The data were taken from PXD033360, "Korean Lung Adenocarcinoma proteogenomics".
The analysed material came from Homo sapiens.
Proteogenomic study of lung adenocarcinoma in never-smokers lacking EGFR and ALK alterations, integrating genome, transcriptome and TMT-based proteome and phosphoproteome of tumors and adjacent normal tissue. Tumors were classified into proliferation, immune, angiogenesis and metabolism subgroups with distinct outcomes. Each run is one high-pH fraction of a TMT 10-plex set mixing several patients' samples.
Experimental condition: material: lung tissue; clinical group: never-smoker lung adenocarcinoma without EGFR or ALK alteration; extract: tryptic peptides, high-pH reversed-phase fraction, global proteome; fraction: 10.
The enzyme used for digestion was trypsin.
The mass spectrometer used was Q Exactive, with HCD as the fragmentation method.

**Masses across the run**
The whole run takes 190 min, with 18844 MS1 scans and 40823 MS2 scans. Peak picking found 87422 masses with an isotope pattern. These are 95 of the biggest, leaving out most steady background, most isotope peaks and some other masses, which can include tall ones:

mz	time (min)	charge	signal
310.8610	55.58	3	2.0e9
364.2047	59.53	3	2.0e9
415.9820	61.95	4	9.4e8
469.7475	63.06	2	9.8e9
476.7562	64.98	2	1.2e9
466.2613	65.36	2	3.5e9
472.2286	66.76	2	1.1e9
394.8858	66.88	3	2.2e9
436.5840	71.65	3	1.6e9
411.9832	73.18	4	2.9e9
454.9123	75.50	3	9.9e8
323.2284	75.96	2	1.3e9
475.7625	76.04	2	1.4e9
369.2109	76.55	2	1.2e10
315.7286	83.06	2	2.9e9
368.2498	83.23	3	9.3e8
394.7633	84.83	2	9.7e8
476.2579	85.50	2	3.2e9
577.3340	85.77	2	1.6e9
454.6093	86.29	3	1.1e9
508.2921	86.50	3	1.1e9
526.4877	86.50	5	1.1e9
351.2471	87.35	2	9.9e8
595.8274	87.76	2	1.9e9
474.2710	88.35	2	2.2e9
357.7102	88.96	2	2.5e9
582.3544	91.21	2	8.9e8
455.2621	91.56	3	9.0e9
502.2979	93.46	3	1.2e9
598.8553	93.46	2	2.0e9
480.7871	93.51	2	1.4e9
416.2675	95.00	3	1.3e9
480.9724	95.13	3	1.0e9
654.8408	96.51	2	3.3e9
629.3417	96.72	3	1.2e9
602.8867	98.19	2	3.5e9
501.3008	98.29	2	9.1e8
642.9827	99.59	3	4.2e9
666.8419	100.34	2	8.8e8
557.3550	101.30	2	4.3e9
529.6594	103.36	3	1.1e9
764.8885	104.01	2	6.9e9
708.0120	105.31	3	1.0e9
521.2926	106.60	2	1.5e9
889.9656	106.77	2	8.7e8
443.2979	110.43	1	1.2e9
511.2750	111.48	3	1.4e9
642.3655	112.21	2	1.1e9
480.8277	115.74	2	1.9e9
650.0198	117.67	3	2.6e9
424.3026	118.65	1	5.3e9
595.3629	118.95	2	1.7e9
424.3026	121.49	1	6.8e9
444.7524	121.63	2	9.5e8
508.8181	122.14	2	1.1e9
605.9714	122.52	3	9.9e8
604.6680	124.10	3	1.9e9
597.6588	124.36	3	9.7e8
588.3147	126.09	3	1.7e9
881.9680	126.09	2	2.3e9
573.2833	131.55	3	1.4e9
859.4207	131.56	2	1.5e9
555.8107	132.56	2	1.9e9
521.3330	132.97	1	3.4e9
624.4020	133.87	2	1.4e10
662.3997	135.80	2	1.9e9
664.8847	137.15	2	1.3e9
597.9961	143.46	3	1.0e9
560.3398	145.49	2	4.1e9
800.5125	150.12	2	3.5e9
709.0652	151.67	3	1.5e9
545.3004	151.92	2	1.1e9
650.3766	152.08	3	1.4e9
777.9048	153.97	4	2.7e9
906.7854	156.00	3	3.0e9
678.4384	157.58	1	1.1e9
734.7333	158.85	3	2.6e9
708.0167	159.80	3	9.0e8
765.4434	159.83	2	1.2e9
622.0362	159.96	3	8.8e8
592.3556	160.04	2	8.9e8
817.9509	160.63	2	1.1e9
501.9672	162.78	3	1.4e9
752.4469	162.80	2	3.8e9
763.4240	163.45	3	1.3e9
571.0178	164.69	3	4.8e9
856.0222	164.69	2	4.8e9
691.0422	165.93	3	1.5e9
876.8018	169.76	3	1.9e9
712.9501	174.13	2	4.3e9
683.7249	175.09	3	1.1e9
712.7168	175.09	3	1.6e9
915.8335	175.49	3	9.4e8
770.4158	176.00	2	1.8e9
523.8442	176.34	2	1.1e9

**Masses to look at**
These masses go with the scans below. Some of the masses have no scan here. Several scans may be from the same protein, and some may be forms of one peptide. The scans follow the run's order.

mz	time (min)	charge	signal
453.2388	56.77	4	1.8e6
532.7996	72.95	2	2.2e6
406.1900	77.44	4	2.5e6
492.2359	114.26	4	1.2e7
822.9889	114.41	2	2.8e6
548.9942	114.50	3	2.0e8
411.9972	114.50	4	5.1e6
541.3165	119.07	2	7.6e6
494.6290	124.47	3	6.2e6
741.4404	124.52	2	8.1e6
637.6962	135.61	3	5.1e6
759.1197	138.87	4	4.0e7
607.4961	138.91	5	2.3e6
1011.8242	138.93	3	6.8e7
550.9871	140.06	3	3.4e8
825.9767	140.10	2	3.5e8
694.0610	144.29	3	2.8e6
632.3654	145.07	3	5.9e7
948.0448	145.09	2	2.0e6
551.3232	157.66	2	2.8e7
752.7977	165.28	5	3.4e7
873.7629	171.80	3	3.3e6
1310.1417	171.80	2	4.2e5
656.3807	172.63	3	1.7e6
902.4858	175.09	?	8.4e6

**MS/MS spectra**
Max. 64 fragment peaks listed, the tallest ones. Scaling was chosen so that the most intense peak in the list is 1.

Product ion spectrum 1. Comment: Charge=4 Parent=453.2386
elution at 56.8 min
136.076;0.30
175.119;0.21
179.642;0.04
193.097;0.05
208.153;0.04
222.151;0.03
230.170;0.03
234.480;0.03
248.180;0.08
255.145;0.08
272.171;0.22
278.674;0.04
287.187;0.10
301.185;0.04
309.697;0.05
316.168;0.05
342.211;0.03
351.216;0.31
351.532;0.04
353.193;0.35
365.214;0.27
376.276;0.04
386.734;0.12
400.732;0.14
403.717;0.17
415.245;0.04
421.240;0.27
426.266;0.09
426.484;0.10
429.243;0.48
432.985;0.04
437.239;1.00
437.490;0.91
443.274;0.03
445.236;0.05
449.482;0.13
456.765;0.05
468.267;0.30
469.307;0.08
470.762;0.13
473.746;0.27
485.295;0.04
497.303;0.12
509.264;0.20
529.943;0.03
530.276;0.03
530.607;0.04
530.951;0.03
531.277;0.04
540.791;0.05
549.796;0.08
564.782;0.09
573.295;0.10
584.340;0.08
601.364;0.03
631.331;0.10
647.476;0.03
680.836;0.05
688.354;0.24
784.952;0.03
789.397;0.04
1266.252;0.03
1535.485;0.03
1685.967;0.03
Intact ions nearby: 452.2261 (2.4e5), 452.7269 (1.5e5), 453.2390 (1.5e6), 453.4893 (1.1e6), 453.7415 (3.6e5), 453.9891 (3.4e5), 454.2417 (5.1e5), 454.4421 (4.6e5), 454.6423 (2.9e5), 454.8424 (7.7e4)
Annotated peaks: 175.119 [y1] | 272.171 [y2] | 485.295 [y4] | 353.193 [y6^2+] | 403.717 [y7^2+] | 222.151 [b2^2+] | 601.364 [b4] | 301.185 [b4^2+] | 365.214 [b5^2+] | 400.732 [b6^2+] | 429.243 [b7^2+] | 255.145 [y2-NH3] | 468.267 [y4-NH3] | 631.331 [y5-NH3] | 316.168 [y5-NH3^2+] | 688.354 [y6-NH3] | 789.397 [y7-NH3] | 426.266 [b2-NH3] | 497.303 [b3-NH3] | 584.340 [b4-NH3] | 437.239 [prec-CH4SO^4+] | 136.076 [immonium Y] | 230.170 [cleaved tag] | 437.490 [prec-CH4SO^4+ M+1]
Shortlist:
1. (tmt)-RGASQAGM(ox)TGYGRPR (99%)
From: Transgelin (TAGLN, Q01995)

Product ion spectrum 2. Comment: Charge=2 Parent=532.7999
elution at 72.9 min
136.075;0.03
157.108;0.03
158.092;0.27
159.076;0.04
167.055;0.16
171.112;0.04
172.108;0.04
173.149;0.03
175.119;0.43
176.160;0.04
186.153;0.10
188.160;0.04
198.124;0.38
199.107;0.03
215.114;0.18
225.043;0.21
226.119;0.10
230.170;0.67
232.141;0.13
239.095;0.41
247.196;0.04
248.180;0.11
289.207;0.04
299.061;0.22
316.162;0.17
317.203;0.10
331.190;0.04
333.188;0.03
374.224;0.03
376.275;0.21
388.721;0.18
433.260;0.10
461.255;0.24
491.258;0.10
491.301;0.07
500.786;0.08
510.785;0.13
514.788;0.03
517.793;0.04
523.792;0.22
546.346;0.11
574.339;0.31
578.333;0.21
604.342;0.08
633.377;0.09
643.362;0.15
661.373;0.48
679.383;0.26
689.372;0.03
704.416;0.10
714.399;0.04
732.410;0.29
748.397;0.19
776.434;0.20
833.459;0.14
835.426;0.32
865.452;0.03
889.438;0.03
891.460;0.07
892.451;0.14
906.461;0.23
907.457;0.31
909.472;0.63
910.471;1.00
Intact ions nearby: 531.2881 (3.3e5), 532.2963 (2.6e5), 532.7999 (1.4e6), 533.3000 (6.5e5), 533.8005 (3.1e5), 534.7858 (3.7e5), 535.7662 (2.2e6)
Annotated peaks: 175.119 [y1] | 232.141 [y2] | 333.188 [y3] | 491.258 [y5] | 604.342 [y6] | 748.397 [y8] | 317.203 [b1] | 374.224 [b2] | 461.255 [b3] | 574.339 [b4] | 661.373 [b5] | 732.410 [b6] | 833.459 [b7] | 157.108 [y1-H2O] | 158.092 [y1-NH3] | 215.114 [y2-NH3] | 316.162 [y3-NH3] | 643.362 [b5-H2O] | 714.399 [b6-H2O] | 289.207 [a1] | 433.260 [a3] | 546.346 [a4] | 633.377 [a5] | 704.416 [a6] | 523.792 [prec-H2O^2+] | 230.170 [cleaved tag]
Shortlist:
1. (tmt)-SGSLSATGR (99%)
From: Lamin-B2 (LMNB2, Q03252)

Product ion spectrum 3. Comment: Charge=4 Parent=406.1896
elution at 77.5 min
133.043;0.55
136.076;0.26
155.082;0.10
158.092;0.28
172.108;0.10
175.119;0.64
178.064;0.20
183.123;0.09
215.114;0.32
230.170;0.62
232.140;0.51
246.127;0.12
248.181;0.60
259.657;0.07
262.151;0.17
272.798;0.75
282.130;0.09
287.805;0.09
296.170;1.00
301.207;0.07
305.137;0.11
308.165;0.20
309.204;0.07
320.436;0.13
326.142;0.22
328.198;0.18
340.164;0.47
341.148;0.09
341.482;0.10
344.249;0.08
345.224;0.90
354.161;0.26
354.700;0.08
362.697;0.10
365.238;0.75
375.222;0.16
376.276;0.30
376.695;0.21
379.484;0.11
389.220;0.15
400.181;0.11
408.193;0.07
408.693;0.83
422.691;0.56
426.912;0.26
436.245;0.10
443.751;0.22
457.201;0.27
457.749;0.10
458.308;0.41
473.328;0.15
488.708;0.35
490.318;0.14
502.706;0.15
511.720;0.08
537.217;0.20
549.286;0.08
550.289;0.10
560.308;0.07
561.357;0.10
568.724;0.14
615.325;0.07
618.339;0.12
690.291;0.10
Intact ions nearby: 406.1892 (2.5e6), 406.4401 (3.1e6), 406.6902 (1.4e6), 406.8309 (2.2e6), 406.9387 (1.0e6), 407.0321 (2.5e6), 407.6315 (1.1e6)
Annotated peaks: 175.119 [y1] | 232.140 [y2] | 345.224 [y3] | 458.308 [y4] | 618.339 [y5] | 354.161 [b3^2+] | 422.691 [b4^2+] | 282.130 [b4^3+] | 502.706 [b5^2+] | 158.092 [y1-NH3] | 215.114 [y2-NH3] | 328.198 [y3-NH3] | 690.291 [b3-NH3] | 133.043 [immonium C(cam)] | 230.170 [cleaved tag]
Shortlist:
1. (tmt)-R(cit)C(cam)C(cam)HC(cam)C(cam)LLGR (90%)
From: Fibulin-1 (FBLN1, P23142)

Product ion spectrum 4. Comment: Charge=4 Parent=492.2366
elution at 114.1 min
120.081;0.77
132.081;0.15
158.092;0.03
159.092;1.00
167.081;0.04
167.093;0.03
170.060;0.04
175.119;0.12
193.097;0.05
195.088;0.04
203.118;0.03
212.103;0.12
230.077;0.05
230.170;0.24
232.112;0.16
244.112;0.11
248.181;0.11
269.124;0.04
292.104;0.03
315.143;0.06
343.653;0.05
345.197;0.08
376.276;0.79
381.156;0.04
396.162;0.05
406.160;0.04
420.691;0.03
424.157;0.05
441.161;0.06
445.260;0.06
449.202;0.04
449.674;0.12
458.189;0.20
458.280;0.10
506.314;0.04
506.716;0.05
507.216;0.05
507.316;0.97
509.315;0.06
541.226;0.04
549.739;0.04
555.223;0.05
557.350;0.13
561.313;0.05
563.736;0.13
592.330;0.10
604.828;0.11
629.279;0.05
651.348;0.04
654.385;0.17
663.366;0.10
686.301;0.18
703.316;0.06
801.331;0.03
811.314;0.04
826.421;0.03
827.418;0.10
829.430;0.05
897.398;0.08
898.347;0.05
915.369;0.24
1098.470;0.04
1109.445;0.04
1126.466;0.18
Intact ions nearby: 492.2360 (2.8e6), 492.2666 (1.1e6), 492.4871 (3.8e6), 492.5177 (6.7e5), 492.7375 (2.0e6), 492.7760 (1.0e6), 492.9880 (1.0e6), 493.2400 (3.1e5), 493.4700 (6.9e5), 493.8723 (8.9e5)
Annotated peaks: 376.276 [y1] | 507.316 [y2] | 654.385 [y3] | 230.077 [b2] | 424.157 [b4] | 915.369 [b8] | 458.189 [b8^2+] | 506.716 [b9^2+] | 1126.466 [b10] | 563.736 [b10^2+] | 898.347 [b8-NH3] | 449.674 [b8-NH3^2+] | 1109.445 [b10-NH3] | 555.223 [b10-NH3^2+] | 396.162 [a4] | 1098.470 [a10] | 167.093 [internal GH-CO] | 195.088 [internal GH] | 212.103 [internal PN] | 120.081 [immonium F] | 159.092 [immonium W] | 230.170 [cleaved tag] | 507.216 [b9^2+ M+1]
Shortlist:
1. NDGHYRGDPNWFMK(tmt) (99%)
From: Transgelin (TAGLN, Q01995)

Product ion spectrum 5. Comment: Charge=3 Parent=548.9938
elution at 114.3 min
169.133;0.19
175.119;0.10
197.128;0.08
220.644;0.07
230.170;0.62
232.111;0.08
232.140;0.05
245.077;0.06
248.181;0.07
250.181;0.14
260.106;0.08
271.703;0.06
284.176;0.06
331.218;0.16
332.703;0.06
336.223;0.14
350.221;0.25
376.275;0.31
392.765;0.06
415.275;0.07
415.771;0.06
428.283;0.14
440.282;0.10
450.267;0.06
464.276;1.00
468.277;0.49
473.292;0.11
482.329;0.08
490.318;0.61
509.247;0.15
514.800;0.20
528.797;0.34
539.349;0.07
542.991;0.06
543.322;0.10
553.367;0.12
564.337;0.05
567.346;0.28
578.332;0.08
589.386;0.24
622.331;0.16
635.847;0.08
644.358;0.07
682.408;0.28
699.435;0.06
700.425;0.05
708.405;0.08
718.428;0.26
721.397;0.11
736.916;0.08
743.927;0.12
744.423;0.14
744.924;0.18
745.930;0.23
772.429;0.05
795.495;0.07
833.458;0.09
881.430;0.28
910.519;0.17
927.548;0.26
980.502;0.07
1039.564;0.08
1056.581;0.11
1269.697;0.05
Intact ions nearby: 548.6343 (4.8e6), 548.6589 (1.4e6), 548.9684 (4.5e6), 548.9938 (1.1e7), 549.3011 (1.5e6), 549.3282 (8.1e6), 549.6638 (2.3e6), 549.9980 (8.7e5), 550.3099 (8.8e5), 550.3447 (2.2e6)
Annotated peaks: 376.275 [y1] | 490.318 [y2] | 589.386 [y3] | 718.428 [y4] | 833.458 [y5] | 250.181 [b2^2+] | 699.435 [b4] | 350.221 [b4^2+] | 927.548 [b6] | 464.276 [b6^2+] | 1056.581 [b7] | 528.797 [b7^2+] | 578.332 [b8^2+] | 1269.697 [b9] | 473.292 [y2-NH3] | 700.425 [y4-H2O] | 482.329 [b2-NH3] | 553.367 [b3-NH3] | 682.408 [b4-NH3] | 795.495 [b5-NH3] | 910.519 [b6-NH3] | 1039.564 [b7-NH3] | 542.991 [prec-H2O^3+] | 543.322 [prec-NH3^3+] | 245.077 [internal DE] | 230.170 [cleaved tag]
Shortlist:
1. (tmt)-LRAELDEVNK(tmt) (99%)
From: Lamin-B2 (LMNB2, Q03252)

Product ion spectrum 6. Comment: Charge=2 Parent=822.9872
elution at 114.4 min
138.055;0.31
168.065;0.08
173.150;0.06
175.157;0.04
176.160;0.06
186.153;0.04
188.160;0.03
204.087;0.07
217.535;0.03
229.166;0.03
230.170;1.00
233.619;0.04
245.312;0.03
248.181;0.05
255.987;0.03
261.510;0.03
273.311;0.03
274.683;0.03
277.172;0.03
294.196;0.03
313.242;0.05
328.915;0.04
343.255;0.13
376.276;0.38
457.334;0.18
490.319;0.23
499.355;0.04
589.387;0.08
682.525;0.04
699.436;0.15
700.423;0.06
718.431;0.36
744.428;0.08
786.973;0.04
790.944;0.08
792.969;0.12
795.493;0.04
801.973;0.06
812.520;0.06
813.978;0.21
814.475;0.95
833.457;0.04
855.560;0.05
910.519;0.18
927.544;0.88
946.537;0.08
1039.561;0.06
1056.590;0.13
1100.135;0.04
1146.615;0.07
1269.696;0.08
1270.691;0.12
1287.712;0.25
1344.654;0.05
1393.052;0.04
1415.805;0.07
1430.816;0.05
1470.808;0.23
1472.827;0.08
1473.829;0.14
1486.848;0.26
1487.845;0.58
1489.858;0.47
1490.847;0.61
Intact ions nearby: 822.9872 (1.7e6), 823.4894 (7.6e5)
The same neutral mass as scan 5, in a different charge state and at about the same time. Shared peaks include that scan's b6, b7, b9, y1, y2, y3, y4 and y5.
Annotated peaks: 376.276 [y1] | 490.319 [y2] | 589.387 [y3] | 718.431 [y4] | 833.457 [y5] | 946.537 [y6] | 1146.615 [y8] | 343.255 [b1] | 499.355 [b2] | 699.436 [b4] | 812.520 [b5] | 927.544 [b6] | 1056.590 [b7] | 1269.696 [b9] | 700.423 [y4-H2O] | 795.493 [b5-NH3] | 910.519 [b6-NH3] | 1039.561 [b7-NH3] | 813.978 [prec-H2O^2+] | 814.475 [prec-NH3^2+] | 230.170 [cleaved tag] | 1270.691 [b9 M+1]
Shortlist:
1. (tmt)-LRAELDEVNK(tmt) (99%)
From: Lamin-B2 (LMNB2, Q03252)

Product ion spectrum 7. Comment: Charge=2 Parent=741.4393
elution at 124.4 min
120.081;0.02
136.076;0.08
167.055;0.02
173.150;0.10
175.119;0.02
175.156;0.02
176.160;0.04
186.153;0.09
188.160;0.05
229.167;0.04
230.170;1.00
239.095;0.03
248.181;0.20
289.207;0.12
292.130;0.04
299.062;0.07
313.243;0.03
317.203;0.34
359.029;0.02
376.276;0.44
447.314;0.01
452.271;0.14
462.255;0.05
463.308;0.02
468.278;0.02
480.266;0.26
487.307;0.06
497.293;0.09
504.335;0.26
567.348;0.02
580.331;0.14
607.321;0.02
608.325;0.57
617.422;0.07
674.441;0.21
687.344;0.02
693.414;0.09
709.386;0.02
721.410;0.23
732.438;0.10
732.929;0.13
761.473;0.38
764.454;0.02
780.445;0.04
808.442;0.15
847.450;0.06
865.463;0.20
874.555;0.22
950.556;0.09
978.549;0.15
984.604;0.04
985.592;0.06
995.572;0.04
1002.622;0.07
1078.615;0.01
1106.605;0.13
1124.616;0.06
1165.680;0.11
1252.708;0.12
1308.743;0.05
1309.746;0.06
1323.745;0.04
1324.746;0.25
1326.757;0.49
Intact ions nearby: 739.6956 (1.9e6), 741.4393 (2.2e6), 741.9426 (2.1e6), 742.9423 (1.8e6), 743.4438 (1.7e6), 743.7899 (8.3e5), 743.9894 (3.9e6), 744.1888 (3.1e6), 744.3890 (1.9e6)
Annotated peaks: 376.276 [y1] | 504.335 [y2] | 617.422 [y3] | 674.441 [y4] | 761.473 [y5] | 874.555 [y6] | 1002.622 [y7] | 1165.680 [y8] | 317.203 [b1] | 480.266 [b2] | 608.325 [b3] | 721.410 [b4] | 808.442 [b5] | 865.463 [b6] | 978.549 [b7] | 1106.605 [b8] | 487.307 [y2-NH3] | 984.604 [y7-H2O] | 985.592 [y7-NH3] | 462.255 [b2-H2O] | 847.450 [b6-H2O] | 289.207 [a1] | 452.271 [a2] | 580.331 [a3] | 693.414 [a4] | 780.445 [a5] | 950.556 [a7] | 1078.615 [a8] | 732.438 [prec-H2O^2+] | 732.929 [prec-NH3^2+] | 292.130 [internal YQ] | 136.076 [immonium Y] | 230.170 [cleaved tag]
Shortlist:
1. (tmt)-SYQLSGLQK(tmt) (99%)
From: Lamin-B2 (LMNB2, Q03252)

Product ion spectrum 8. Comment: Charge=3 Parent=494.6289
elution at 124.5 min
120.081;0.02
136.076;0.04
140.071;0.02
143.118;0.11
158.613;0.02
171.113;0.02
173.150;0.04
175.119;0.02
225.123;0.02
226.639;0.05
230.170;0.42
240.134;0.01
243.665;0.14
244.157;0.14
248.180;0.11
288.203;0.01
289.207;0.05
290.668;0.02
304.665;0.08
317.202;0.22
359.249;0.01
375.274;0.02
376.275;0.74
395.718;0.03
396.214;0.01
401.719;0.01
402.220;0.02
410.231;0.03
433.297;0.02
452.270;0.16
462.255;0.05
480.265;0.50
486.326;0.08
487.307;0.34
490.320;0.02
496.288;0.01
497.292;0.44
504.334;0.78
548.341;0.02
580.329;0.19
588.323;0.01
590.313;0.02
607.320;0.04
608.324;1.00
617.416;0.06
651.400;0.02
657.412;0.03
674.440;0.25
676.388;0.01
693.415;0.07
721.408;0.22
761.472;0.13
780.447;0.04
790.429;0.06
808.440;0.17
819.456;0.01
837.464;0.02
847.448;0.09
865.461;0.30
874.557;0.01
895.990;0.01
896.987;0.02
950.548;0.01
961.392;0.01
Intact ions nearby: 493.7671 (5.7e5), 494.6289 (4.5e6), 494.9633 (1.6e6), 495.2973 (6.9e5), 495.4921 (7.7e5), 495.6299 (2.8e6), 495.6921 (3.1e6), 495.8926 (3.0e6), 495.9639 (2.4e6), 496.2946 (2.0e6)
The same neutral mass as scan 7, in a different charge state and at about the same time. Recurring here: scan 7's b5, b6, y1, y2, y3, y4, y5 and y6.
Annotated peaks: 376.275 [y1] | 504.334 [y2] | 617.416 [y3] | 674.440 [y4] | 761.472 [y5] | 874.557 [y6] | 317.202 [b1] | 480.265 [b2] | 608.324 [b3] | 721.408 [b4] | 808.440 [b5] | 865.461 [b6] | 359.249 [y1-NH3] | 486.326 [y2-H2O] | 487.307 [y2-NH3] | 244.157 [y2-NH3^2+] | 657.412 [y4-NH3] | 462.255 [b2-H2O] | 590.313 [b3-H2O] | 790.429 [b5-H2O] | 847.448 [b6-H2O] | 289.207 [a1] | 452.270 [a2] | 580.329 [a3] | 693.415 [a4] | 780.447 [a5] | 837.464 [a6] | 143.118 [internal GL-CO] | 171.113 [internal GL] | 136.076 [immonium Y] | 230.170 [cleaved tag]
Shortlist:
1. (tmt)-SYQLSGLQK(tmt) (99%)
From: Lamin-B2 (LMNB2, Q03252)

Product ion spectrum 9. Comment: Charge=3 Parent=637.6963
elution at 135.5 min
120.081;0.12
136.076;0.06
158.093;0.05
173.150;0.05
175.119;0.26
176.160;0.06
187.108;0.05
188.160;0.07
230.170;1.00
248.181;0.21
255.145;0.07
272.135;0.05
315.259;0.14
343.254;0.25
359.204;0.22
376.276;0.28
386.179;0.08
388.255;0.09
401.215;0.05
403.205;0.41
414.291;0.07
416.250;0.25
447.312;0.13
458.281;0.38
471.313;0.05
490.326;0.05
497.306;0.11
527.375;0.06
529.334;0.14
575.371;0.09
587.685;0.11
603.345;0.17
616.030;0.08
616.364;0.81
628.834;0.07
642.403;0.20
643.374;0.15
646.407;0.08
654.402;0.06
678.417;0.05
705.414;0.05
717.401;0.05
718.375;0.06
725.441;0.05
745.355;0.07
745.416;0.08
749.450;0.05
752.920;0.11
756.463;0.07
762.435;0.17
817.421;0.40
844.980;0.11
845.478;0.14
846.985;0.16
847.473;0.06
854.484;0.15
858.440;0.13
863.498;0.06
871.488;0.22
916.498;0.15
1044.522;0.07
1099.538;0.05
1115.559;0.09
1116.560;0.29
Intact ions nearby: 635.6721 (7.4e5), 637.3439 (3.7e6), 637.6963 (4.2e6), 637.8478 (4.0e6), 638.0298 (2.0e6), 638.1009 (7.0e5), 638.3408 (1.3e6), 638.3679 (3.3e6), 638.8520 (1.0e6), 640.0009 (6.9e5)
Annotated peaks: 376.276 [y1] | 497.306 [y6^2+] | 343.254 [b1] | 414.291 [b2] | 527.375 [b3] | 642.403 [b4] | 678.417 [y3-NH3] | 749.450 [y4-NH3] | 863.498 [y5-NH3] | 725.441 [b5-CH4SO] | 854.484 [b6-CH4SO] | 315.259 [a1] | 616.364 [prec-CH4SO^3+] | 136.076 [immonium Y] | 230.170 [cleaved tag]
Shortlist:
1. (tmt)-LALDM(ox)EINAYRK(tmt) (90%)
From: Lamin-B2 (LMNB2, Q03252)
Probably co-isolated: (tmt)-WINLDNNR (2+), giving 175.119 [y1] | 403.205 [y3] | 529.334 [b2] | 643.374 [b3] | 745.355 [y6] | 756.463 [b4] | 858.440 [y7] | 871.488 [b5]

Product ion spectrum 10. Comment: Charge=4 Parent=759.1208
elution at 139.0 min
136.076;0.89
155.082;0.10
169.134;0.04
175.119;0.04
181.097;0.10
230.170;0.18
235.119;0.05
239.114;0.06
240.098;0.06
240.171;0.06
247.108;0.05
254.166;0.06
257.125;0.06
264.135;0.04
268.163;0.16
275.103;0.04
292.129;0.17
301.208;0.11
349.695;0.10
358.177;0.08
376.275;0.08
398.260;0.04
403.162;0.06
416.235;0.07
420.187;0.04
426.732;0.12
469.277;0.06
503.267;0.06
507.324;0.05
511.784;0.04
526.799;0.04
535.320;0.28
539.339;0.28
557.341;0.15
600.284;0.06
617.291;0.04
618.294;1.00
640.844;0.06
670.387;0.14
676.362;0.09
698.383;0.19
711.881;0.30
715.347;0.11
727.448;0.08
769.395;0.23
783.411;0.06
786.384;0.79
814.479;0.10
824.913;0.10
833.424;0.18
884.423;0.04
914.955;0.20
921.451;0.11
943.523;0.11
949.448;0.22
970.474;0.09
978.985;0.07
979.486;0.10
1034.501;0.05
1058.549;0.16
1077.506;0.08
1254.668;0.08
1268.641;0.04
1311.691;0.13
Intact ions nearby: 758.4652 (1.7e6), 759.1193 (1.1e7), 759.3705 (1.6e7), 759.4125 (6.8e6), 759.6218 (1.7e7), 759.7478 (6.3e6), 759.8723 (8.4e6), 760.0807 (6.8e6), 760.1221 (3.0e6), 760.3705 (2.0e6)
Annotated peaks: 376.275 [y1] | 539.339 [y2] | 783.411 [y4] | 526.799 [y6^2+] | 640.844 [y8^2+] | 676.362 [y9^2+] | 711.881 [y10^2+] | 769.395 [y11^2+] | 833.424 [y12^2+] | 914.955 [y13^2+] | 978.985 [y14^2+] | 416.235 [b2] | 503.267 [b3] | 618.294 [b4] | 715.347 [b5] | 786.384 [b6] | 949.448 [b7] | 1077.506 [b8] | 824.913 [y12-NH3^2+] | 970.474 [y14-NH3^2+] | 1034.501 [y15-NH3^2+] | 600.284 [b4-H2O] | 921.451 [a7] | 257.125 [internal QQ] | 264.135 [internal YQ-CO] | 292.129 [internal YQ] | 420.187 [internal YQQ] | 136.076 [immonium Y] | 230.170 [cleaved tag] | 979.486 [y14^2+ M+1]
Shortlist:
1. (tmt)-GESDPAYQQYQDAANNLREDYK(tmt) (99%)
From: Protein disulfide-isomerase A4 (PDIA4, P13667)

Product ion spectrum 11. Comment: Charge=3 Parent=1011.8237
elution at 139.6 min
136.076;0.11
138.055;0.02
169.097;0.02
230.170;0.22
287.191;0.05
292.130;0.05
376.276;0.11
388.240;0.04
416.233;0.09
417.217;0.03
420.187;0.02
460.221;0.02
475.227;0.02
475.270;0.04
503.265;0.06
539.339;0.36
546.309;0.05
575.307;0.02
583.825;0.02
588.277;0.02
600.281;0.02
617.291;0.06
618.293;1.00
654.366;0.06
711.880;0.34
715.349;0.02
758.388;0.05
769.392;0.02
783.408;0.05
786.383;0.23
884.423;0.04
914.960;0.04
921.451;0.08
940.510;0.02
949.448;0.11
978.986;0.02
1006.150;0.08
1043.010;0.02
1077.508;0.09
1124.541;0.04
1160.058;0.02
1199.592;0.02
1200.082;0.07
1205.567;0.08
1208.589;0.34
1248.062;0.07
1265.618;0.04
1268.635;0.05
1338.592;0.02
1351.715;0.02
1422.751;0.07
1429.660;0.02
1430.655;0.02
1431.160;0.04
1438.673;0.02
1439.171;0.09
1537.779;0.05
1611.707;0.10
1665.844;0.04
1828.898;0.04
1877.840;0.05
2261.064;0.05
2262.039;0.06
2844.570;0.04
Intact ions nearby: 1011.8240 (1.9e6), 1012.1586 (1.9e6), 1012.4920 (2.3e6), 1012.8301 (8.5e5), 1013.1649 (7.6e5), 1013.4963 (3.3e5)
The same neutral mass as scan 10, in a different charge state. Shared peaks include scan 10's b8, y1, y2, y4, y10^2+, y11^2+, y13^2+ and y14^2+.
Annotated peaks: 376.276 [y1] | 539.339 [y2] | 654.366 [y3] | 783.408 [y4] | 583.825 [y7^2+] | 1351.715 [y9] | 1422.751 [y10] | 711.880 [y10^2+] | 1537.779 [y11] | 769.392 [y11^2+] | 1665.844 [y12] | 1828.898 [y13] | 914.960 [y13^2+] | 978.986 [y14^2+] | 1043.010 [y15^2+] | 1124.541 [y16^2+] | 1160.058 [y17^2+] | 1208.589 [y18^2+] | 287.191 [b1] | 416.233 [b2] | 503.265 [b3] | 618.293 [b4] | 715.349 [b5] | 786.383 [b6] | 949.448 [b7] | 1077.508 [b8] | 1205.567 [b9] | 1611.707 [b12] | 1248.062 [b20^2+] | 575.307 [y7-NH3^2+] | 1199.592 [y18-H2O^2+] | 1200.082 [y18-NH3^2+] | 600.281 [b4-H2O] | 388.240 [a2] | 475.270 [a3] | 758.388 [a6] | 921.451 [a7] | 1006.150 [prec-NH3^3+] | 169.097 [internal PA] | 292.130 [internal YQ] | 420.187 [internal YQQ] | 460.221 [internal PAYQ] | 588.277 [internal PAYQQ] | 136.076 [immonium Y] | 230.170 [cleaved tag]
Shortlist:
1. (tmt)-GESDPAYQQYQDAANNLREDYK(tmt) (99%)
From: Protein disulfide-isomerase A4 (PDIA4, P13667)

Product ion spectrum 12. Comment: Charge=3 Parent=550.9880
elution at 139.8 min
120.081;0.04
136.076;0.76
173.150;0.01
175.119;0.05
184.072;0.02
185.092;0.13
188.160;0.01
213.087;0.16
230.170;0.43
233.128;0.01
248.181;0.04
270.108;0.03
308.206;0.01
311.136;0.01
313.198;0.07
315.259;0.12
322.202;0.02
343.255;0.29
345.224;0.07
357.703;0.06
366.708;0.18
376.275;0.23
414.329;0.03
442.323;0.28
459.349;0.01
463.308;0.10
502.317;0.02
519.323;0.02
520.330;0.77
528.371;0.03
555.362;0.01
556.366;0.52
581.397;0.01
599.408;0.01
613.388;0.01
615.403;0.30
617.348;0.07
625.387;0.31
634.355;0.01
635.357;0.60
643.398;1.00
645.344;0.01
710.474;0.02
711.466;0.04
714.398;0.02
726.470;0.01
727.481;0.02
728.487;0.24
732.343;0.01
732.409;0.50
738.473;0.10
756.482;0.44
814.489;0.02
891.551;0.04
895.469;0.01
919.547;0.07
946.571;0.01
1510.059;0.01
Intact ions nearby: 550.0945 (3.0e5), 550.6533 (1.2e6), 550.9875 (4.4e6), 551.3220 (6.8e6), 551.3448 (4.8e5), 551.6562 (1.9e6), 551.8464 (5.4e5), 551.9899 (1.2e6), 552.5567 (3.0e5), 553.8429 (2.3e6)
Annotated peaks: 376.275 [y1] | 463.308 [y2] | 520.330 [y3] | 635.357 [y4] | 732.409 [y5] | 366.708 [y5^2+] | 895.469 [y6] | 343.255 [b1] | 442.323 [b2] | 556.366 [b3] | 643.398 [b4] | 756.482 [b5] | 919.547 [b6] | 502.317 [y3-H2O] | 617.348 [y4-H2O] | 714.398 [y5-H2O] | 357.703 [y5-H2O^2+] | 625.387 [b4-H2O] | 738.473 [b5-H2O] | 315.259 [a1] | 414.329 [a2] | 528.371 [a3] | 615.403 [a4] | 728.487 [a5] | 891.551 [a6] | 185.092 [internal PD-CO] | 213.087 [internal PD] | 270.108 [internal PDG] | 136.076 [immonium Y] | 230.170 [cleaved tag]
Shortlist:
1. (tmt)-LVNSLYPDGSK(tmt) (99%)
From: Transgelin (TAGLN, Q01995)

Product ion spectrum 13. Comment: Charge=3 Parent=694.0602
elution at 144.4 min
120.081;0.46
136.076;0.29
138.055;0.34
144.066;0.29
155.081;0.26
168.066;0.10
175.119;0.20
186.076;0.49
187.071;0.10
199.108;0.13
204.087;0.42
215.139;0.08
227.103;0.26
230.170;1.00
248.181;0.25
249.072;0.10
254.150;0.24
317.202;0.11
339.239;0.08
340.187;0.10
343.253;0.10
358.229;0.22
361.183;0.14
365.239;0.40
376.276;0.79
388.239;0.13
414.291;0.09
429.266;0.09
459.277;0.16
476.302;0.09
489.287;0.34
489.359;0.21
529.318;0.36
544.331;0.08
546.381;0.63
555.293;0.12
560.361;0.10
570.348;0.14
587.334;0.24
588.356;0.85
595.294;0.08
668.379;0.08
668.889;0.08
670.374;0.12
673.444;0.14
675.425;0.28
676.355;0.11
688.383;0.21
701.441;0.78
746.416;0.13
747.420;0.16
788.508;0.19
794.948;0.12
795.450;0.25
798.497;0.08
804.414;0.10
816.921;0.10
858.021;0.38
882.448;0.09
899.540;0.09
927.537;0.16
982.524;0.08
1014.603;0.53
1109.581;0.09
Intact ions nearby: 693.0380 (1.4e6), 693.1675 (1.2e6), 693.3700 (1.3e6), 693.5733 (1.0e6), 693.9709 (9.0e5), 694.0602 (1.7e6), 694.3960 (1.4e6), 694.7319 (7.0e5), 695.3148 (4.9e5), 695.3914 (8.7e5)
Annotated peaks: 376.276 [y1] | 489.359 [y2] | 546.381 [y3] | 675.425 [y4] | 788.508 [y5] | 459.277 [y6^2+] | 1014.603 [y7] | 317.202 [b1] | 388.239 [b2] | 489.287 [b3] | 588.356 [b4] | 701.441 [b5] | 798.497 [b6] | 927.537 [b7] | 899.540 [y6-H2O] | 570.348 [b4-H2O] | 560.361 [a4] | 673.444 [a5] | 138.055 [HexNAc fragment oxonium] | 144.066 [HexNAc fragment oxonium] | 168.066 [HexNAc-2H2O oxonium] | 186.076 [HexNAc-H2O oxonium] | 204.087 [HexNAc oxonium] | 858.021 [Y0^2+] | 187.071 [internal EG] | 199.108 [internal PE-CO] | 227.103 [internal PE] | 340.187 [internal IPE] | 230.170 [cleaved tag]
Shortlist:
1. (tmt)-SATVIPEIEGIK(tmt) with O-linked sugar of composition HexNAc1Hex1 (+365.132 Da) (unlocalised) (90%)
From: Versican core protein (VCAN, P13611)

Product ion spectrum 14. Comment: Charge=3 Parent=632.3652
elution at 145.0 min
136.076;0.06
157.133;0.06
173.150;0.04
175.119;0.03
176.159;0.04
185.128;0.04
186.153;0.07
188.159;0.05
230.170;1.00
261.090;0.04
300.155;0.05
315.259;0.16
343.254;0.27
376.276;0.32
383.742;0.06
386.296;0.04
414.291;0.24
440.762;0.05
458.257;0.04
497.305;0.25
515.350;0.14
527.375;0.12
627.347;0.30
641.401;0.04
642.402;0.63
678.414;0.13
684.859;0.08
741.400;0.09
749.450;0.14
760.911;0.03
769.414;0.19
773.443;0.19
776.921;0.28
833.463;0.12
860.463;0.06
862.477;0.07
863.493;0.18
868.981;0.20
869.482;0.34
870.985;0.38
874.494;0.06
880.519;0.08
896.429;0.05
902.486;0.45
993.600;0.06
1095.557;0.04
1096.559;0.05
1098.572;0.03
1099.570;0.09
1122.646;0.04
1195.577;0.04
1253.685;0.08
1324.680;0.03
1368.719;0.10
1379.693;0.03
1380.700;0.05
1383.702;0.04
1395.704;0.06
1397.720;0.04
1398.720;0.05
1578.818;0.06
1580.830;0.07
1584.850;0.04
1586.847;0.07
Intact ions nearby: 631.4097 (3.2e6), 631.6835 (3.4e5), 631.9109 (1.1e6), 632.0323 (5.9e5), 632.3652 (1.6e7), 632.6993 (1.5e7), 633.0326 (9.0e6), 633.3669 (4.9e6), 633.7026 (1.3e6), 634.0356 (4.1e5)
Compared with scan 9, the neutral mass is about 15.99 Da lighter. The peaks in common include scan 9's b1, b2, b3, b4, y1 and y6^2+.
Annotated peaks: 376.276 [y1] | 383.742 [y4^2+] | 880.519 [y5] | 440.762 [y5^2+] | 993.600 [y6] | 497.305 [y6^2+] | 1122.646 [y7] | 1253.685 [y8] | 627.347 [y8^2+] | 1368.719 [y9] | 684.859 [y9^2+] | 741.400 [y10^2+] | 776.921 [y11^2+] | 343.254 [b1] | 414.291 [b2] | 527.375 [b3] | 642.402 [b4] | 773.443 [b5] | 902.486 [b6] | 515.350 [y2-NH3] | 678.414 [y3-NH3] | 749.450 [y4-NH3] | 863.493 [y5-NH3] | 315.259 [a1] | 386.296 [a2] | 874.494 [a6] | 157.133 [internal AL-CO] | 185.128 [internal AL] | 261.090 [internal ME] | 300.155 [internal ALD] | 136.076 [immonium Y] | 230.170 [cleaved tag]
Shortlist:
1. (tmt)-LALDMEINAYRK(tmt) (99%)
From: Lamin-B2 (LMNB2, Q03252)

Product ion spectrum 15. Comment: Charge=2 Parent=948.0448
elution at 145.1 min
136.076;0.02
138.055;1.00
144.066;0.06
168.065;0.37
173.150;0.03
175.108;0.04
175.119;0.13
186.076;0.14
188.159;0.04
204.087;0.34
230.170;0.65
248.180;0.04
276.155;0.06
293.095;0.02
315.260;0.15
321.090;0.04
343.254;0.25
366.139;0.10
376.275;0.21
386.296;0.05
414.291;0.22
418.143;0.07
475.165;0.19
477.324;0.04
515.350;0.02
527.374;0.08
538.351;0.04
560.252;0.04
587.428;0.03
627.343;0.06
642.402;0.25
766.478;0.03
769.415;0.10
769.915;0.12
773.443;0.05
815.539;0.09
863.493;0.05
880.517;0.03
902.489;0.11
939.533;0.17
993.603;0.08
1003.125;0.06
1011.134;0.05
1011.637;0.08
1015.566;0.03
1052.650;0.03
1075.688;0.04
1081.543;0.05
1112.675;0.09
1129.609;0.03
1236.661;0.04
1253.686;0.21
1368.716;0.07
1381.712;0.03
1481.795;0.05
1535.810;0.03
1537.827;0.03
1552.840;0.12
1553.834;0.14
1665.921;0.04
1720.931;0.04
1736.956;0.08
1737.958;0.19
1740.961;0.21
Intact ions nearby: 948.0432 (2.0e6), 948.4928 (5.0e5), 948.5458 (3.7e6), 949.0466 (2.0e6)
The same neutral mass as scan 14, in a different charge state and at about the same time. Shared peaks include that scan's b5, b6, y1, y5, y6, y8, y8^2+ and y9.
Annotated peaks: 376.275 [y1] | 766.478 [y4] | 880.517 [y5] | 993.603 [y6] | 1253.686 [y8] | 627.343 [y8^2+] | 1368.716 [y9] | 1481.795 [y10] | 1552.840 [y11] | 343.254 [b1] | 414.291 [b2] | 527.374 [b3] | 642.402 [b4] | 773.443 [b5] | 902.489 [b6] | 1015.566 [b7] | 1129.609 [b8] | 515.350 [y2-NH3] | 863.493 [y5-NH3] | 1236.661 [y8-NH3] | 1535.810 [y11-NH3] | 315.260 [a1] | 386.296 [a2] | 939.533 [prec-NH3^2+] | 136.076 [immonium Y] | 230.170 [cleaved tag] | 1553.834 [y11 M+1]
Shortlist:
1. (tmt)-LALDMEINAYRK(tmt) (99%)
From: Lamin-B2 (LMNB2, Q03252)

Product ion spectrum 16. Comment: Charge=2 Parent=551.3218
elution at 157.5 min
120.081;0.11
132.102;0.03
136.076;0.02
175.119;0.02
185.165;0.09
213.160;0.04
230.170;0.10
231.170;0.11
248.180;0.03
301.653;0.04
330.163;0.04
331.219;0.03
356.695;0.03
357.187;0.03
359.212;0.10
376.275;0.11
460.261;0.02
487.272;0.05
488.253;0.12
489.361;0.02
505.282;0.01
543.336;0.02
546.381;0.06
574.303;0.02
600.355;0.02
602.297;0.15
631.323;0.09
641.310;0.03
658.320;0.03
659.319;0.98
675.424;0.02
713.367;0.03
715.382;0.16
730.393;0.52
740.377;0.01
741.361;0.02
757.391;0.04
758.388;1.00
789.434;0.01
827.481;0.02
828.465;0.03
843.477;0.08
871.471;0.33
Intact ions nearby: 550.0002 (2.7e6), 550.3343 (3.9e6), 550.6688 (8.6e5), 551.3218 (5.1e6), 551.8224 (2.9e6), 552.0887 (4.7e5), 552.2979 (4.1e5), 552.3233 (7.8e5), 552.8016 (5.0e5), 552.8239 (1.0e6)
Annotated peaks: 132.102 [y1] | 231.170 [y2] | 359.212 [b1] | 488.253 [b2] | 602.297 [b3] | 659.319 [b4] | 758.388 [b5] | 871.471 [b6] | 213.160 [y2-H2O] | 641.310 [b4-H2O] | 740.377 [b5-H2O] | 741.361 [b5-NH3] | 331.219 [a1] | 460.261 [a2] | 574.303 [a3] | 631.323 [a4] | 730.393 [a5] | 843.477 [a6] | 230.170 [cleaved tag]
Shortlist:
1. (tmt)-EENGVLVL (99%)
From: Protein disulfide-isomerase A4 (PDIA4, P13667)

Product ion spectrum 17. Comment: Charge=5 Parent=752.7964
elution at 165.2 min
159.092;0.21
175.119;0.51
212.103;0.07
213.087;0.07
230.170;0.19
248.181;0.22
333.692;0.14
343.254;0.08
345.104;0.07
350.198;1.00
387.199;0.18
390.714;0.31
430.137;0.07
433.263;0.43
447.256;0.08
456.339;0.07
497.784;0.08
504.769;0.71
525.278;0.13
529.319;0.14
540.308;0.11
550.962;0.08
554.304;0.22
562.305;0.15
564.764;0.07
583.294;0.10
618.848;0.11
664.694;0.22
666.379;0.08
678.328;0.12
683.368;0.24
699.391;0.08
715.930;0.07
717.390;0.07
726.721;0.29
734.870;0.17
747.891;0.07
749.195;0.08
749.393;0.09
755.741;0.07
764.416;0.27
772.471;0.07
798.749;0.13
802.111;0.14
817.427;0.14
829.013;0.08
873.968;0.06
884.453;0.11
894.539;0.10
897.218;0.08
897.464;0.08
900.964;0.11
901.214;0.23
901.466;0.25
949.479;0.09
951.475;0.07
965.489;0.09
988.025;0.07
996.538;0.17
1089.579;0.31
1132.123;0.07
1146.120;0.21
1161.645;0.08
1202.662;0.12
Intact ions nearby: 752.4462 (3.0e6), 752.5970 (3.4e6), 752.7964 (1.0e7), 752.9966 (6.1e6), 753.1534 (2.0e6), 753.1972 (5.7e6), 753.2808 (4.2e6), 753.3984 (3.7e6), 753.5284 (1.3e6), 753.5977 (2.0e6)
Annotated peaks: 175.119 [y1] | 387.199 [y3] | 699.391 [y6] | 350.198 [y6^2+] | 564.764 [y10^2+] | 678.328 [y12^2+] | 734.870 [y13^2+] | 884.453 [y15^2+] | 755.741 [y19^3+] | 798.749 [y20^3+] | 965.489 [y24^3+] | 433.263 [b3^2+] | 497.784 [b4^2+] | 562.305 [b5^2+] | 618.848 [b6^2+] | 683.368 [b7^2+] | 747.891 [b8^2+] | 550.962 [b9^3+] | 996.538 [b12^2+] | 664.694 [b12^3+] | 1089.579 [b13^2+] | 726.721 [b13^3+] | 1146.120 [b14^2+] | 764.416 [b14^3+] | 1202.662 [b15^2+] | 802.111 [b15^3+] | 583.294 [y5-NH3] | 817.427 [b9-NH3^2+] | 873.968 [b10-NH3^2+] | 988.025 [b12-NH3^2+] | 749.195 [prec-NH3^5+] | 213.087 [internal PD] | 430.137 [internal C(cam)GPD] | 525.278 [internal PDVGR] | 159.092 [immonium W] | 230.170 [cleaved tag] | 749.393 [prec-NH3^5+ M+1]
Shortlist:
1. (tmt)-K(tmt)YDEELEERLVEWIIVQC(cam)GPDVGRPDR via the M+1 peak (99%)
From: Transgelin (TAGLN, Q01995)

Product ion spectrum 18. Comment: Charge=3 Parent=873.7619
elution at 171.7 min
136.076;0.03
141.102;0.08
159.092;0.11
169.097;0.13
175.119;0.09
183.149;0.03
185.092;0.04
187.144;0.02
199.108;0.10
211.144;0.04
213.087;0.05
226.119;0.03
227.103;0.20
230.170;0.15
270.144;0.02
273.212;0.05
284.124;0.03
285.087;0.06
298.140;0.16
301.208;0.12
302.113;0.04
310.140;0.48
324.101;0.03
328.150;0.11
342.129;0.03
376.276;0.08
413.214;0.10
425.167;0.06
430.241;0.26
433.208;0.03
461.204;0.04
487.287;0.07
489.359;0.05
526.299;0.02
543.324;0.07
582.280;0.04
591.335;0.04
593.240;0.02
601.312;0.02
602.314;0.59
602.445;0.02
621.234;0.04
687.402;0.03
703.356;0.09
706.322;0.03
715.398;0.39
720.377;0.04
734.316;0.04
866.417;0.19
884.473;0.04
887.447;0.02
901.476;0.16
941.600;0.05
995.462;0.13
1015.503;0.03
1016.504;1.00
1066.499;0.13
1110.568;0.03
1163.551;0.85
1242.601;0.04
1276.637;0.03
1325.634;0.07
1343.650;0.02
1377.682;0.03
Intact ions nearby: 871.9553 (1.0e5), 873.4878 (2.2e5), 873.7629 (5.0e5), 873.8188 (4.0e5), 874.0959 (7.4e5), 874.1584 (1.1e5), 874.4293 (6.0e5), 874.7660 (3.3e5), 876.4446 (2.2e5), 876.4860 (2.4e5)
Annotated peaks: 175.119 [y1] | 430.241 [y4] | 543.324 [y5] | 703.356 [y6] | 866.417 [y7] | 995.462 [y8] | 1066.499 [y9] | 1163.551 [y10] | 582.280 [y10^2+] | 1276.637 [y11] | 1377.682 [y12] | 301.208 [b1] | 487.287 [b2] | 602.314 [b3] | 715.398 [b4] | 901.476 [b5] | 1016.504 [b6] | 1242.601 [b8] | 1343.650 [b9] | 413.214 [y4-NH3] | 526.299 [y5-NH3] | 1325.634 [b9-H2O] | 273.212 [a1] | 687.402 [a4] | 141.102 [internal PA-CO] | 169.097 [internal PA] | 183.149 [internal LP-CO] | 185.092 [internal PS] | 199.108 [internal PE-CO] | 211.144 [internal LP] | 213.087 [internal DP] | 227.103 [internal PE] | 298.140 [internal PAE] | 302.113 [internal WD] | 310.140 [internal PET-H2O] | 324.101 [internal YC(cam)] | 328.150 [internal PET] | 342.129 [internal DPE] | 461.204 [internal PAEY] | 621.234 [internal PAEYC(cam)] | 734.316 [internal PAEYC(cam)L] | 136.076 [immonium Y] | 159.092 [immonium W] | 230.170 [cleaved tag]
Shortlist:
1. (tmt)-AWDLWDPETLPAEYC(cam)LPSAR (99%)
From: L-fucose kinase (FCSK, Q8N0W3)

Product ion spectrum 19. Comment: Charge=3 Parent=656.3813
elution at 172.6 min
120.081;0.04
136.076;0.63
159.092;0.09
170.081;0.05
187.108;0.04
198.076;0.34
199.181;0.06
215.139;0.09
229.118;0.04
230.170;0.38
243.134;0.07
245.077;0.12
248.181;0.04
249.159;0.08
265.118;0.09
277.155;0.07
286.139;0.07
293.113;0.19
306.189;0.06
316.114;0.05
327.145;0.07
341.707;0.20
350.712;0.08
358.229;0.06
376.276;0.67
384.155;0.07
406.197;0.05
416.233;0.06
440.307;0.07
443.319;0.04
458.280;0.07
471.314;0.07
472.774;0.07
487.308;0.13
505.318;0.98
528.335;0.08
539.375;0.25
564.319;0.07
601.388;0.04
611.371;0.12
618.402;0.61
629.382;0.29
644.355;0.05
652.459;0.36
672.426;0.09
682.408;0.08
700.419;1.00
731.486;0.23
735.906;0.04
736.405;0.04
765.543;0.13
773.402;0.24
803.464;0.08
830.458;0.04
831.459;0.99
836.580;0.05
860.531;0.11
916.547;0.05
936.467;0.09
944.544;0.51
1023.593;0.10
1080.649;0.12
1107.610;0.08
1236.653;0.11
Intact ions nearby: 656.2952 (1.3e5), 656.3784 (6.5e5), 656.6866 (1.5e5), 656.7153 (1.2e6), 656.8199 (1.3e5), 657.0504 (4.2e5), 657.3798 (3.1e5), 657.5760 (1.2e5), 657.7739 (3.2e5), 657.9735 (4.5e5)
Annotated peaks: 376.276 [y1] | 505.318 [y2] | 618.402 [y3] | 731.486 [y4] | 860.531 [y5] | 1023.593 [y6] | 358.229 [b2] | 471.314 [b3] | 528.335 [b4] | 629.382 [b5] | 700.419 [b6] | 831.459 [b7] | 944.544 [b8] | 1107.610 [b9] | 1236.653 [b10] | 487.308 [y2-H2O] | 611.371 [b5-H2O] | 682.408 [b6-H2O] | 443.319 [a3] | 601.388 [a5] | 672.426 [a6] | 803.464 [a7] | 916.547 [a8] | 215.139 [internal EL-CO] | 243.134 [internal EL] | 249.159 [internal LY-CO] | 265.118 [internal YE-CO] | 277.155 [internal LY] | 293.113 [internal YE] | 406.197 [internal LYE] | 136.076 [immonium Y] | 230.170 [cleaved tag]
Shortlist:
1. (tmt)-AGLGTAMLYELIEK(tmt) (99%)
From: E3 ubiquitin-protein ligase RNF25 (RNF25, Q96BH1)

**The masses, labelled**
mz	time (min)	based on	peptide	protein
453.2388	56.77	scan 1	(tmt)-RGASQAGM(ox)TGYGRPR	TAGLN
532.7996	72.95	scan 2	(tmt)-SGSLSATGR	LMNB2
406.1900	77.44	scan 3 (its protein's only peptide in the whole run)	(tmt)-R(cit)C(cam)C(cam)HC(cam)C(cam)LLGR	FBLN1 (rests on one peptide)
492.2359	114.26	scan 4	NDGHYRGDPNWFMK(tmt)	TAGLN
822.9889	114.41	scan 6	(tmt)-LRAELDEVNK(tmt)	LMNB2
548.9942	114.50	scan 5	(tmt)-LRAELDEVNK(tmt)	LMNB2
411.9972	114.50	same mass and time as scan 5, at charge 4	(tmt)-LRAELDEVNK(tmt)	LMNB2
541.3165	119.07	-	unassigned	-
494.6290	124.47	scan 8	(tmt)-SYQLSGLQK(tmt)	LMNB2
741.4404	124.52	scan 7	(tmt)-SYQLSGLQK(tmt)	LMNB2
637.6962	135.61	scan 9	(tmt)-LALDM(ox)EINAYRK(tmt)	LMNB2
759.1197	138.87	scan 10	(tmt)-GESDPAYQQYQDAANNLREDYK(tmt)	PDIA4
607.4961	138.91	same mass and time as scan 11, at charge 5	(tmt)-GESDPAYQQYQDAANNLREDYK(tmt)	PDIA4
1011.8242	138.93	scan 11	(tmt)-GESDPAYQQYQDAANNLREDYK(tmt)	PDIA4
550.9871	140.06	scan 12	(tmt)-LVNSLYPDGSK(tmt)	TAGLN
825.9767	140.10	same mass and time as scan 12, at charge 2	(tmt)-LVNSLYPDGSK(tmt)	TAGLN
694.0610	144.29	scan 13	(tmt)-SATVIPEIEGIK(tmt) + O-linked sugar of composition HexNAc1Hex1 (+365.132 Da) (site open)	VCAN
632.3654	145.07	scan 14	(tmt)-LALDMEINAYRK(tmt)	LMNB2
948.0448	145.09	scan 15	(tmt)-LALDMEINAYRK(tmt)	LMNB2
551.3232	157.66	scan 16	(tmt)-EENGVLVL	PDIA4
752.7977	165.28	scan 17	(tmt)-K(tmt)YDEELEERLVEWIIVQC(cam)GPDVGRPDR via the M+1 peak	TAGLN
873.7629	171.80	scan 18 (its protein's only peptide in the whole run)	(tmt)-AWDLWDPETLPAEYC(cam)LPSAR	FCSK (rests on one peptide)
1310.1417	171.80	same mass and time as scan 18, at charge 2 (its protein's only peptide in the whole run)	(tmt)-AWDLWDPETLPAEYC(cam)LPSAR	FCSK (rests on one peptide)
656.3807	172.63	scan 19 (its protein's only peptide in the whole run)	(tmt)-AGLGTAMLYELIEK(tmt)	RNF25 (rests on one peptide)
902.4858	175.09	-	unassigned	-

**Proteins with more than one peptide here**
- Scans 1, 4, 12 and 17: 4 peptides of Transgelin (TAGLN, Q01995). These scans cover residues 21-47, 65-75, 141-154 and 183-197 of its 201 residues.
- Scans 2, 5, 6, 7, 8, 9, 14 and 15: 4 peptides of Lamin-B2 (LMNB2, Q03252). These scans cover residues 124-133, 318-326, 382-393 and 422-430 of its 620 residues.
- Scans 10, 11 and 16: 2 peptides of Protein disulfide-isomerase A4 (PDIA4, P13667). These scans cover residues 60-67 and 314-335 of its 645 residues.